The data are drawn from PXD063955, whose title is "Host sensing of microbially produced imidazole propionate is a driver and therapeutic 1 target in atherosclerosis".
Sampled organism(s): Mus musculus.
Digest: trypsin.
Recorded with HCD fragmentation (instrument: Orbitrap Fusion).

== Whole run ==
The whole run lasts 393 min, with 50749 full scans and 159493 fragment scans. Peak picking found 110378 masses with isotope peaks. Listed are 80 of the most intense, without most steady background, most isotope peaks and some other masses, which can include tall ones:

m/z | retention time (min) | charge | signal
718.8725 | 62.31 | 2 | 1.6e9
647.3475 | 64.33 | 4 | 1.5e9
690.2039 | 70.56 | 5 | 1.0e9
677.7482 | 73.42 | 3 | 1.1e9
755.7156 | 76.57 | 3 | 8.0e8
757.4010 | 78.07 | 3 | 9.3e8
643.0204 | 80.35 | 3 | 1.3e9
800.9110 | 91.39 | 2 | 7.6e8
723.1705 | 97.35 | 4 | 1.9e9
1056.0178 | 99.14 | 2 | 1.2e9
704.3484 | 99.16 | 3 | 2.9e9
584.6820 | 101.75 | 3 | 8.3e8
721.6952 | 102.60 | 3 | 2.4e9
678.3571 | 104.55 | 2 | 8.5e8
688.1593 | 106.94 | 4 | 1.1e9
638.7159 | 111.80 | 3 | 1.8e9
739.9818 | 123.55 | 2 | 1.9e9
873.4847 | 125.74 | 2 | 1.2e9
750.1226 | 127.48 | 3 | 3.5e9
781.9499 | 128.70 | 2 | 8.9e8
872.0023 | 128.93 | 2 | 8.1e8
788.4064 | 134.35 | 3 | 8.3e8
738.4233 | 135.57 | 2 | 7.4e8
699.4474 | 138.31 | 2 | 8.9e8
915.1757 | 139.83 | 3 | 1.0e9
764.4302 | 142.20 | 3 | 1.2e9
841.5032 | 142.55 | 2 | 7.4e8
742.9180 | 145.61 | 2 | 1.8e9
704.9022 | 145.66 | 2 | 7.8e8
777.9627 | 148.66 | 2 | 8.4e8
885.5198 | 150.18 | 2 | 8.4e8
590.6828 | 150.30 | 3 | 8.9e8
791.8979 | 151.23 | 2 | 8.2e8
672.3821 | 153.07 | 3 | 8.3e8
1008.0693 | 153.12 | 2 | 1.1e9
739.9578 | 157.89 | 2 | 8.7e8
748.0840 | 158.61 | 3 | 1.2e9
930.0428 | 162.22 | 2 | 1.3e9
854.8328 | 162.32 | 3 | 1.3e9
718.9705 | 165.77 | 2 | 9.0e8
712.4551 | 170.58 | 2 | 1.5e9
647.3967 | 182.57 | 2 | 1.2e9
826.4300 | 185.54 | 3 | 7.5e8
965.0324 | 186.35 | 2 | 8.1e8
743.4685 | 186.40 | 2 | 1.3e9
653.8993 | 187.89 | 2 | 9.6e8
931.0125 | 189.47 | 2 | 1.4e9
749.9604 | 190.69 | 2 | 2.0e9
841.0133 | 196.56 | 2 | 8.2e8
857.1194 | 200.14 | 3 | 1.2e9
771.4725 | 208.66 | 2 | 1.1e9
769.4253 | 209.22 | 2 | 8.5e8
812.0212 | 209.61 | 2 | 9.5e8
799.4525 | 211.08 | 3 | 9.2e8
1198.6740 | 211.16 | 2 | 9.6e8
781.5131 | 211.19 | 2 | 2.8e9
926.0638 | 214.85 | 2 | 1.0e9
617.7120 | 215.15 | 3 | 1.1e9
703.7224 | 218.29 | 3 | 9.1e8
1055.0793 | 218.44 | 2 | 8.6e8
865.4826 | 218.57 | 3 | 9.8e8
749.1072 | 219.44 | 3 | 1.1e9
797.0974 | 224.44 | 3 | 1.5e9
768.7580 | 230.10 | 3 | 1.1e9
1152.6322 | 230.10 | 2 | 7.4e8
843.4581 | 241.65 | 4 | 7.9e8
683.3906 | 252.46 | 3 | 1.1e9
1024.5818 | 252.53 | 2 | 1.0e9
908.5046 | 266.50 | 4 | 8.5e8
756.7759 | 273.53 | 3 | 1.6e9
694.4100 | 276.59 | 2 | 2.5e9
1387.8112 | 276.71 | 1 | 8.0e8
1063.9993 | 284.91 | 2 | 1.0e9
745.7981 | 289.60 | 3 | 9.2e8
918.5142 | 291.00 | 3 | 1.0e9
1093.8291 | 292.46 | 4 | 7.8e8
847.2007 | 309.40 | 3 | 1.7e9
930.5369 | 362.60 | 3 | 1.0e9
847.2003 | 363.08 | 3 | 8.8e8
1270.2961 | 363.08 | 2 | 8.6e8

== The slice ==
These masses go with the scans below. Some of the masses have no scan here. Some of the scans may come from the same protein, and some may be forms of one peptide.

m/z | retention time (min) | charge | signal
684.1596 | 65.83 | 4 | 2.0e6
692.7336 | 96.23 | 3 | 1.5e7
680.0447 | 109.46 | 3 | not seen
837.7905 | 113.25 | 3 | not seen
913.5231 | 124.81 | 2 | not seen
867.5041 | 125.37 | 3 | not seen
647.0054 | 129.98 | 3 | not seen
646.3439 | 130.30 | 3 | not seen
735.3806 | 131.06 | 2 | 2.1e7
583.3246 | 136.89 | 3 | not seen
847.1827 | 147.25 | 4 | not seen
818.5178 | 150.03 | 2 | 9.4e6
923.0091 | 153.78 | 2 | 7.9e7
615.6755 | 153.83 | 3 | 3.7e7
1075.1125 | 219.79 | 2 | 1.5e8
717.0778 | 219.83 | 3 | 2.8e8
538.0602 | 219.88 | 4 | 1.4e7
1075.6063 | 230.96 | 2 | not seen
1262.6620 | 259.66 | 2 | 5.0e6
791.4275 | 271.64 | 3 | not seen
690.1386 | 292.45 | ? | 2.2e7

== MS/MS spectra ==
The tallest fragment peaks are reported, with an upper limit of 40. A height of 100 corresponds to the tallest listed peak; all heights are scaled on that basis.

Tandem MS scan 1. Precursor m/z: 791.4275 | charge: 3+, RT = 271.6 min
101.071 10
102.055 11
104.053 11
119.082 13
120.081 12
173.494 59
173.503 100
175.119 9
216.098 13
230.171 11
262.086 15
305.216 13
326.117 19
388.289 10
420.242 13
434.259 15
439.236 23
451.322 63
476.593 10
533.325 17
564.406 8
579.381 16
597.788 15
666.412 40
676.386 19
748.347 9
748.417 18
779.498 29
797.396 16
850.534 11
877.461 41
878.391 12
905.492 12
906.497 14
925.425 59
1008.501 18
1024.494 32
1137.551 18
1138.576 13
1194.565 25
Fragment annotation: 451.322 y1 | 877.461 b5 | 666.412 y3 | 779.498 y4 | 1194.565 b8 | 1137.551 b7 | 748.417 b4 | 1008.501 b6 | 533.325 b2 | 579.381 y2 | 305.216 whole tag | 420.242 b1 | 104.053 imm M | 850.534 y5 | 102.055 imm E | 101.071 imm Q
Best hit: [TMTpro]-DISQEMEGLSQALSQK[TMTpro] (prob. 99%)

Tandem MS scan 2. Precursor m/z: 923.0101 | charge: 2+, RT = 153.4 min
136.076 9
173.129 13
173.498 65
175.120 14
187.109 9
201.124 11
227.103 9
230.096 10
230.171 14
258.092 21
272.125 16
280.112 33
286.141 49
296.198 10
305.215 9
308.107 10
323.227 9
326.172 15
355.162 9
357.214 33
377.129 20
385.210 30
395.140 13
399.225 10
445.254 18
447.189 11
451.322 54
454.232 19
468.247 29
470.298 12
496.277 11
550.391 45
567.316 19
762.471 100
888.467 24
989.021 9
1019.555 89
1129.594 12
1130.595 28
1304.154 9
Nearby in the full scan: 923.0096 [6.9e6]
Fragment annotation: 762.471 y4 | 1019.555 y6 | 451.322 y1 | 286.141 b3 | 550.391 y2 | 357.214 a4 | 385.210 b4 | 1130.595 y7-17 | 258.092 int. PC[Carbamidomethyl] | 567.316 b6-18 | 272.125 int. GDV | 173.129 int. IS-28 | 1129.594 y7-18 | 201.124 int. IS | 230.096 int. PC[Carbamidomethyl]-28 | 305.215 whole tag
Best hit: LGDVISIQPC[Carbamidomethyl]PDVK[TMTpro] (prob. 90%)

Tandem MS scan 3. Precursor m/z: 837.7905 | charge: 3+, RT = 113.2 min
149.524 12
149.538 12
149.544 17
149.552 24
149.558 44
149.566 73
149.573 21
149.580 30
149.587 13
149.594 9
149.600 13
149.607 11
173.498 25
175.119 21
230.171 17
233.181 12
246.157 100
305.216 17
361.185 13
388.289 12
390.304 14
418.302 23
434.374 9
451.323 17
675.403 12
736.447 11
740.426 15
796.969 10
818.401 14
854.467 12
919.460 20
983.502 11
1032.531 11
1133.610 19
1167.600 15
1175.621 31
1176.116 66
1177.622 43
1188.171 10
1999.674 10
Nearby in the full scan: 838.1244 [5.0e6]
Fragment annotation: 246.157 y2 | 418.302 b1 | 175.119 y1 | 919.460 y8 | 1133.610 b14^2 | 305.216 whole tag | 740.426 b7^2 | 818.401 y7 | 390.304 a1 | 361.185 y3 | 675.403 b3 | 854.467 y12^2 | 1032.531 y9 | 983.502 y14^2 | 796.969 b8^2
Best hit: [TMTpro]-LQEENK[TMTpro]ELTSQLEDAR (prob. 99%)

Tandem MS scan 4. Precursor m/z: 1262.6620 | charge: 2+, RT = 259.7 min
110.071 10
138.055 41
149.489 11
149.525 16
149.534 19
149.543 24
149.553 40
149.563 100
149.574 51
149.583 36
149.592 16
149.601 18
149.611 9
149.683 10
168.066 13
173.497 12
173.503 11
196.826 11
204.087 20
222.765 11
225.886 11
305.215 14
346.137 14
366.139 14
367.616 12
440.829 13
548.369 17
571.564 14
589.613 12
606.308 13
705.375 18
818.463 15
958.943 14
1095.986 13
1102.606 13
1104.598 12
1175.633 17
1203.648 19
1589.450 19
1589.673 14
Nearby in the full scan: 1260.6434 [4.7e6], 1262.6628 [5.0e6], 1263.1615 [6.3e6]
Fragment annotation: 705.375 b4 | 1175.633 b9 | 818.463 b5 | 305.215 whole tag | 606.308 b3 | 1104.598 b8
Best hit: [TMTpro]-EGDVLSQAAFPLSTSENVLSR (prob. 90%)

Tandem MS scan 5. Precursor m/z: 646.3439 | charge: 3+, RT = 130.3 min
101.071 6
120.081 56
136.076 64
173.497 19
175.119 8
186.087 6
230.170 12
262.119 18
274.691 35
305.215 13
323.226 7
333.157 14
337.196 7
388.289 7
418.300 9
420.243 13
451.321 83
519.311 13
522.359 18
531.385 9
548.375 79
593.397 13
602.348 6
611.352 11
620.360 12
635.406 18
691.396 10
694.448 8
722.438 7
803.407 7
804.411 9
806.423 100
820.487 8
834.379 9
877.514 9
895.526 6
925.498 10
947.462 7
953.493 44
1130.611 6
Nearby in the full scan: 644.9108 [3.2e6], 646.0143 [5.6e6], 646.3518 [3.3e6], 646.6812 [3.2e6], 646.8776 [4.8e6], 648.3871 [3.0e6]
Fragment annotation: 806.423 b5 | 451.321 y1 | 548.375 y2 | 136.076 imm Y | 120.081 imm F | 953.493 b6 | 274.691 y2^2 | 635.406 y3 | 305.215 whole tag | 420.243 b1 | 519.311 b2 | 620.360 b3 | 691.396 b4 | 925.498 a6 | 820.487 y5 | 101.071 imm Q | 1130.611 y7 | 186.087 int. GQ | 602.348 b3-18
Best hit: [TMTpro]-DVTADFYGQSPK[TMTpro] with an M+1 precursor (prob. 90%)

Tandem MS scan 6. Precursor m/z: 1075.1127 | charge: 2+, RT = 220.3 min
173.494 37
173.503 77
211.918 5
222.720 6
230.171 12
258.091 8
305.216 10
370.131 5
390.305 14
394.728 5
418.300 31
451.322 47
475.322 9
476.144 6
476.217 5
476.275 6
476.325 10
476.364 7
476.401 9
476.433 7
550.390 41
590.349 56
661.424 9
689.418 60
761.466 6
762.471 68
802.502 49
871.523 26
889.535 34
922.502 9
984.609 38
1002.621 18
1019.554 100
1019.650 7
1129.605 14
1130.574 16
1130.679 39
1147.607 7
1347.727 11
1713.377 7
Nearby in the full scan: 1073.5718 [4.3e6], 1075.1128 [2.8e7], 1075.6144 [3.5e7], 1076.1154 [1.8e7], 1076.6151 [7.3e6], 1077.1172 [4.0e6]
Against scan 2, the neutral mass is about 304.21 Da heavier. The peaks in common include scan 2's y1, y2, y4 and y6. Moved by the same mass: that scan's b3 to 590.349, b4 to 689.418.
Fragment annotation: 1019.554 y6 | 762.471 y4 | 689.418 b4 | 590.349 b3 | 802.502 b5 | 451.322 y1 | 550.390 y2 | 1130.679 b8 | 984.609 b7-18 | 889.535 b6 | 418.300 b1 | 871.523 b6-18 | 1002.621 b7 | 1129.605 y7-18 | 390.305 a1 | 1347.727 y9 | 305.216 whole tag | 922.502 y5 | 661.424 a4 | 475.322 b2 | 258.091 int. PC[Carbamidomethyl] | 1147.607 y7
Best hit: [TMTpro]-LGDVISIQPC[Carbamidomethyl]PDVK[TMTpro] (prob. 99%)

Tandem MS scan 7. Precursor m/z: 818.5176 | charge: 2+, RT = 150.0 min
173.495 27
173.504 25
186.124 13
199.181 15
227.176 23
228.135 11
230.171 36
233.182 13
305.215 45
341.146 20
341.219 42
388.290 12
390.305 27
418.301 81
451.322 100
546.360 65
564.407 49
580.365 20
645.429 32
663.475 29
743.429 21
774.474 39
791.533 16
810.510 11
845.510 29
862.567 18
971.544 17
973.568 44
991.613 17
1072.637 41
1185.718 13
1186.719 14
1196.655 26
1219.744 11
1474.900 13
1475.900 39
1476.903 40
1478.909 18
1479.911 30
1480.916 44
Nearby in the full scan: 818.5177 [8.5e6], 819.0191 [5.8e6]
Fragment annotation: 451.322 y1 | 418.301 b1 | 546.360 b2 | 564.407 y2 | 305.215 whole tag | 973.568 b6 | 341.219 int. QVL | 1072.637 b7 | 774.474 b4 | 645.429 b3 | 663.475 y3 | 845.510 b5 | 390.305 a1 | 862.567 y5 | 991.613 y6 | 791.533 y4 | 1186.719 b8 isotope | 1185.718 b8 | 228.135 int. QV
Best hit: [TMTpro]-LQVEAQVLK[TMTpro] (prob. 99%)

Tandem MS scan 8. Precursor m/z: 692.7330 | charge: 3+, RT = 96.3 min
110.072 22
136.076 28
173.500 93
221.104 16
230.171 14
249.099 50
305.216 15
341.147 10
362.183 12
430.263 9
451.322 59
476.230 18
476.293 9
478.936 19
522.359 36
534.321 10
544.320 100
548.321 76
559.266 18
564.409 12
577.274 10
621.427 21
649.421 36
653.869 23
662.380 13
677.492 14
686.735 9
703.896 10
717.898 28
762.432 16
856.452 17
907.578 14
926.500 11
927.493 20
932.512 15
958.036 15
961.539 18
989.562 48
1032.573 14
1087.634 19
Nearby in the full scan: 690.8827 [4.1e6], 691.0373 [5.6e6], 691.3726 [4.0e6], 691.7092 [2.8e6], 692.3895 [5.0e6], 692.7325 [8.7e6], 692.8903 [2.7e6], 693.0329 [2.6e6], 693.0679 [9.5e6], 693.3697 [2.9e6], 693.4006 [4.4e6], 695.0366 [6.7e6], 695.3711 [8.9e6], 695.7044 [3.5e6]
Fragment annotation: 451.322 y1 | 110.072 imm H | 961.539 b7 | 762.432 b5 | 305.216 whole tag | 907.578 y5 | 1032.573 b8 | 677.492 y3 | 564.409 y2 | 534.321 b3 | 686.735 prec-18^3
Best hit: [TMTpro]-AASVEAQAHTELLK[TMTpro] (prob. 90%)

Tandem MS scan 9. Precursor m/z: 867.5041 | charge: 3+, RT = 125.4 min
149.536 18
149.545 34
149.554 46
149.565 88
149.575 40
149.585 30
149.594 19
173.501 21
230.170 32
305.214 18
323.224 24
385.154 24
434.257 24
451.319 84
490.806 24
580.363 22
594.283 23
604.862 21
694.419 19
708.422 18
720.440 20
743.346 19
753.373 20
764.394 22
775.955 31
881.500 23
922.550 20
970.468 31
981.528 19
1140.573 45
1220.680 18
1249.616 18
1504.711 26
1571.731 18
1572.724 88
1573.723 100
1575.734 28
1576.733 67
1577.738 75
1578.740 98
Fragment annotation: 451.319 y1 | 775.955 b8^2 | 490.806 b3^2 | 881.500 b10-18^2 | 580.363 y2 | 604.862 b5^2 | 922.550 y5 | 305.214 whole tag | 708.422 y3
Best hit: [TMTpro]-QK[TMTpro]DVETLQQTIQEK[TMTpro] (prob. 99%)
Likely also present: [TMTpro]-C[Carbamidomethyl]EGINISGNFYR (2+, m/z 867.43): 743.346 y6 | 764.394 b4 | 1140.573 y10 | 1249.616 b9

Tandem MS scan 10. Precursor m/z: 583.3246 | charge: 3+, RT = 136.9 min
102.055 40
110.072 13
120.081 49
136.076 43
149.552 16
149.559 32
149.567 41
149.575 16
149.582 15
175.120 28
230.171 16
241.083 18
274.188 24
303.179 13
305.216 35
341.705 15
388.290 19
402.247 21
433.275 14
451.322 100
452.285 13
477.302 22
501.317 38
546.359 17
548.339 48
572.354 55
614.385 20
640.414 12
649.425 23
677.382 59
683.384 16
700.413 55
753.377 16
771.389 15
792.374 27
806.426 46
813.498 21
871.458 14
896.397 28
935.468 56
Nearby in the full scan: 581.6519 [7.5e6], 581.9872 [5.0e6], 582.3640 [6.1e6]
Fragment annotation: 677.382 b4 | 935.468 b6 | 700.413 y6 | 572.354 y5 | 548.339 b3 | 806.426 b5 | 102.055 imm E | 501.317 y4 | 305.216 whole tag | 175.120 y1 | 477.302 b2 | 813.498 y7 | 402.247 y3 | 683.384 y6-17 | 303.179 y2
Best hit: [TMTpro]-TAAEEELQAVVQR (prob. 99%)

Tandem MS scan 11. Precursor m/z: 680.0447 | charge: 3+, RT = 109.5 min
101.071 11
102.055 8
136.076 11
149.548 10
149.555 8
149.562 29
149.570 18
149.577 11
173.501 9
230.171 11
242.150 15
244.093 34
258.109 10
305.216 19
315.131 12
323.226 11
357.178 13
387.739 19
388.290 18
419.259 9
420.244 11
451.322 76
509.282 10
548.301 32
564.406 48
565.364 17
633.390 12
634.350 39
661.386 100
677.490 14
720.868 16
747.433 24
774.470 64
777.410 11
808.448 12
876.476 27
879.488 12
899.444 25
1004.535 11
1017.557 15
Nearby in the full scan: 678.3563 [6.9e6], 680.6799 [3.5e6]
Fragment annotation: 661.386 b3 | 451.322 y1 | 774.470 b4 | 244.093 int. QD | 548.301 b2 | 305.216 whole tag | 565.364 y2 | 1017.557 b6 | 242.150 int. QL | 357.178 int. IQD | 315.131 int. QDA | 808.448 y4 | 633.390 a3 | 879.488 y5 | 420.244 b1 | 101.071 imm Q | 1004.535 y7-17 | 258.109 int. DAA | 102.055 imm E
Best hit: [TMTpro]-DQLIQDAAAENNK[TMTpro] (prob. 90%)

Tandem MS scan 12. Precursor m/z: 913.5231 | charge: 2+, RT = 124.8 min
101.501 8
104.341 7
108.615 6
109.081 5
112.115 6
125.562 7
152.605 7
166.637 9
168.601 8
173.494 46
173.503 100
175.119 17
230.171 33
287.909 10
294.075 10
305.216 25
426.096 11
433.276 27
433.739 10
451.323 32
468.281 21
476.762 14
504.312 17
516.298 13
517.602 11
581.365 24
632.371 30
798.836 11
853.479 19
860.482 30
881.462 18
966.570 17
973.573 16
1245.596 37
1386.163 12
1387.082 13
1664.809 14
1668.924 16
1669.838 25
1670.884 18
Fragment annotation: 451.323 y1 | 860.482 b5 | 632.371 b3 | 433.276 b1 | 305.216 whole tag | 853.479 y4 | 966.570 y5 | 504.312 b2 | 973.573 b6
Best hit: [TMTpro]-QAQVEIC[Carbamidomethyl]ELK[TMTpro] (prob. 99%)

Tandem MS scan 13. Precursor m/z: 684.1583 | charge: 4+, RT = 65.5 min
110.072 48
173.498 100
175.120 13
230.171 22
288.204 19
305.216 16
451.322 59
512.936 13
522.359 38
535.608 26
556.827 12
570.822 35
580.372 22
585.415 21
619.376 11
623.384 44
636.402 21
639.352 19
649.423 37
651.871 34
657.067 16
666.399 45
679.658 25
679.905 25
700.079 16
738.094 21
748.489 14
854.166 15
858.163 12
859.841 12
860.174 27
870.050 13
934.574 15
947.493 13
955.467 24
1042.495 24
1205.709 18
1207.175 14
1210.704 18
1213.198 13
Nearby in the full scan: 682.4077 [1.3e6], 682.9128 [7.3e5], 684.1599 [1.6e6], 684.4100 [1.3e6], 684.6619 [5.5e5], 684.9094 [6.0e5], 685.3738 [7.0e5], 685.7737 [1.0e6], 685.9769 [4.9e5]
Fragment annotation: 451.322 y1 | 666.399 b9^3 | 623.384 b8^3 | 522.359 y2 | 679.905 prec-17^4 | 679.658 prec-18^4 | 580.372 b7^3 | 636.402 y3 | 738.094 b11^3 | 585.415 b2^2 | 700.079 b10^3 | 305.216 whole tag | 934.574 b8^2 | 870.050 b7^2 | 619.376 y3-17
Best hit: [TMTpro]-K[TMTpro]K[TMTpro]PTELEEETNAK[TMTpro] (prob. 99%)

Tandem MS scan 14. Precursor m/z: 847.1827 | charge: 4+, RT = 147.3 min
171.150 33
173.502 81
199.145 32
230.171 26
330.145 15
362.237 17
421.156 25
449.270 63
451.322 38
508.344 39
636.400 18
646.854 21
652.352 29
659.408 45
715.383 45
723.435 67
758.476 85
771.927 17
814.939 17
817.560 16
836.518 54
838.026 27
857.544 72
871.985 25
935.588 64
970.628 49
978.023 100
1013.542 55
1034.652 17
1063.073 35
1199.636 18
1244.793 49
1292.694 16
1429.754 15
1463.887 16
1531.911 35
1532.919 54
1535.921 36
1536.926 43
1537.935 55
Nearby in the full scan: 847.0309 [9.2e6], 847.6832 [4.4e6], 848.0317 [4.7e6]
Fragment annotation: 978.023 y14^2 | 1013.542 y15^2 | 715.383 y9^2 | 1063.073 y16^2 | 171.150 a2 | 199.145 b2 | 652.352 y14^3 | 421.156 int. PYC[Carbamidomethyl] | 871.985 y12^2 | 646.854 y8^2 | 1199.636 y18^2 | 771.927 y10^2 | 817.560 y4 | 1292.694 y8 | 1429.754 y9
Best hit: VVETDPSPYC[Carbamidomethyl]IVAPDTVIHC[Carbamidomethyl]EGEPIK[TMTpro]R (prob. 90%)

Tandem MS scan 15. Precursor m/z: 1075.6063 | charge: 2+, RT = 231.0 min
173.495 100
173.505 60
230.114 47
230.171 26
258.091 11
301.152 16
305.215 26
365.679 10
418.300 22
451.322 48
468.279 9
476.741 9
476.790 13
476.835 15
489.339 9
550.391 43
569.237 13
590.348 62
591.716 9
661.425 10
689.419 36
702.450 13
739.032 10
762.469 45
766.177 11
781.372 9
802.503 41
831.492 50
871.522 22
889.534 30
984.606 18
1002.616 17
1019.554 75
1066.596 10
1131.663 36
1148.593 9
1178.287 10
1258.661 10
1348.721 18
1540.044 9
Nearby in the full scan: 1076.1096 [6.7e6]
Compared with scan 6, the neutral mass is about 0.99 Da heavier. The peaks in common include that scan's b4, b5, b6, b7, y1, y2, y4 and y6. Shifted by that mass: scan 6's b8 to 1131.663, y7 to 1148.593, y9 to 1348.721.
Fragment annotation: 1019.554 y6 | 590.348 b3 | 451.322 y1 | 762.469 y4 | 550.391 y2 | 802.503 b5 | 689.419 b4 | 1131.663 b8 | 889.534 b6 | 305.215 whole tag | 418.300 b1 | 871.522 b6-18 | 1348.721 y9 | 984.606 b7-18 | 1002.616 b7 | 569.237 int. PC[Carbamidomethyl]PDV | 258.091 int. PC[Carbamidomethyl] | 661.425 a4 | 1066.596 prec-18^2 | 1148.593 y7
Best hit: [TMTpro]-LGDVISIQ[Deamidated]PC[Carbamidomethyl]PDVK[TMTpro] (prob. 99%)

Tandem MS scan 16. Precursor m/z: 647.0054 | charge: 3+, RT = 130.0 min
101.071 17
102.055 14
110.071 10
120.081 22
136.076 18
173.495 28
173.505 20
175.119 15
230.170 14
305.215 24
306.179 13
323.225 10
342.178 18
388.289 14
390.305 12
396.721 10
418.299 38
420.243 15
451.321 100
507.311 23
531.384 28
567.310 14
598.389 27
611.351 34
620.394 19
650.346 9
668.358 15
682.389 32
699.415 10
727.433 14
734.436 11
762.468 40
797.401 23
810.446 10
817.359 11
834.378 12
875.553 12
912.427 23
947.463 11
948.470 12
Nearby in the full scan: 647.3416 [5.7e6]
Fragment annotation: 305.215 whole tag | 507.311 b2 | 620.394 b3 | 101.071 imm Q | 175.119 y1 | 102.055 imm E | 948.470 y7 isotope | 834.378 y6 | 817.359 y6-17 | 947.463 y7 | 734.436 b4
Best hit: [TMTpro]-TTLNQQIQEELC[Carbamidomethyl]R with an M+2 precursor (prob. 35%) / [TMTpro]-TTLNQQ[Deamidated]IQEELC[Carbamidomethyl]R with an M+1 precursor (prob. 20%) / [TMTpro]-TTLNQ[Deamidated]QIQEELC[Carbamidomethyl]R with an M+1 precursor (prob. 20%) / something unlisted (prob. 25%)

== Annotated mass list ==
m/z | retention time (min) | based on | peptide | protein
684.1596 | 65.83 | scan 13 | [TMTpro]-K[TMTpro]K[TMTpro]PTELEEETNAK[TMTpro] | Golgb1
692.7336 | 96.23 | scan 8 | [TMTpro]-AASVEAQAHTELLK[TMTpro] | Golgb1
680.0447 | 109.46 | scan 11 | [TMTpro]-DQLIQDAAAENNK[TMTpro] | Golgb1
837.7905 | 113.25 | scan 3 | [TMTpro]-LQEENK[TMTpro]ELTSQLEDAR | Golgb1
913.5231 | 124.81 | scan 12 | [TMTpro]-QAQVEIC[Carbamidomethyl]ELK[TMTpro] | Golgb1
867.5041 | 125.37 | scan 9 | [TMTpro]-QK[TMTpro]DVETLQQTIQEK[TMTpro] | Golgb1
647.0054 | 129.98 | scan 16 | [TMTpro]-TTLNQQIQEELC[Carbamidomethyl]R with an M+2 precursor (only a guess) | Golgb1, if the peptide is right
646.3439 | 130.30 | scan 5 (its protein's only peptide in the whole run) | [TMTpro]-DVTADFYGQSPK[TMTpro] with an M+1 precursor | Dpp7 (rests on one peptide)
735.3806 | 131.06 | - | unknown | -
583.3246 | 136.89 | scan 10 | [TMTpro]-TAAEEELQAVVQR | Golgb1
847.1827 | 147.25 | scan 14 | VVETDPSPYC[Carbamidomethyl]IVAPDTVIHC[Carbamidomethyl]EGEPIK[TMTpro]R | Vcp
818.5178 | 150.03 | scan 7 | [TMTpro]-LQVEAQVLK[TMTpro] | Golgb1
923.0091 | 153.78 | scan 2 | LGDVISIQPC[Carbamidomethyl]PDVK[TMTpro] | Vcp
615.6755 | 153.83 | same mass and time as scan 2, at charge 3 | LGDVISIQPC[Carbamidomethyl]PDVK[TMTpro] | Vcp
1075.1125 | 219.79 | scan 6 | [TMTpro]-LGDVISIQPC[Carbamidomethyl]PDVK[TMTpro] | Vcp
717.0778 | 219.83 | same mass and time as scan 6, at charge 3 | [TMTpro]-LGDVISIQPC[Carbamidomethyl]PDVK[TMTpro] | Vcp
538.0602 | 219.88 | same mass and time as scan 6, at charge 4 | [TMTpro]-LGDVISIQPC[Carbamidomethyl]PDVK[TMTpro] | Vcp
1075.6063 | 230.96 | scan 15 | [TMTpro]-LGDVISIQ[Deamidated]PC[Carbamidomethyl]PDVK[TMTpro] | Vcp
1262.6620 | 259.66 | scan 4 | [TMTpro]-EGDVLSQAAFPLSTSENVLSR | Golgb1
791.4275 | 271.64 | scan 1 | [TMTpro]-DISQEMEGLSQALSQK[TMTpro] | Golgb1
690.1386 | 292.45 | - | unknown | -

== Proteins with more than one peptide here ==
- Scans 1, 3, 4, 7, 8, 9, 10, 11, 12 and 13: 10 peptides of Golgb1 protein (Golgb1, B2RWW2). These scans cover residues 857-872, 887-900, 1078-1090, 1347-1360, 1445-1467, 1749-1757, 2270-2285, 2483-2495 and 2761-2781 of its 3238 residues. Scan 16 may belong here too.
- Scans 2, 6, 14 and 15: 2 peptides of Transitional endoplasmic reticulum ATPase (Vcp, Q01853). These scans cover residues 96-109 and 165-191 of its 806 residues.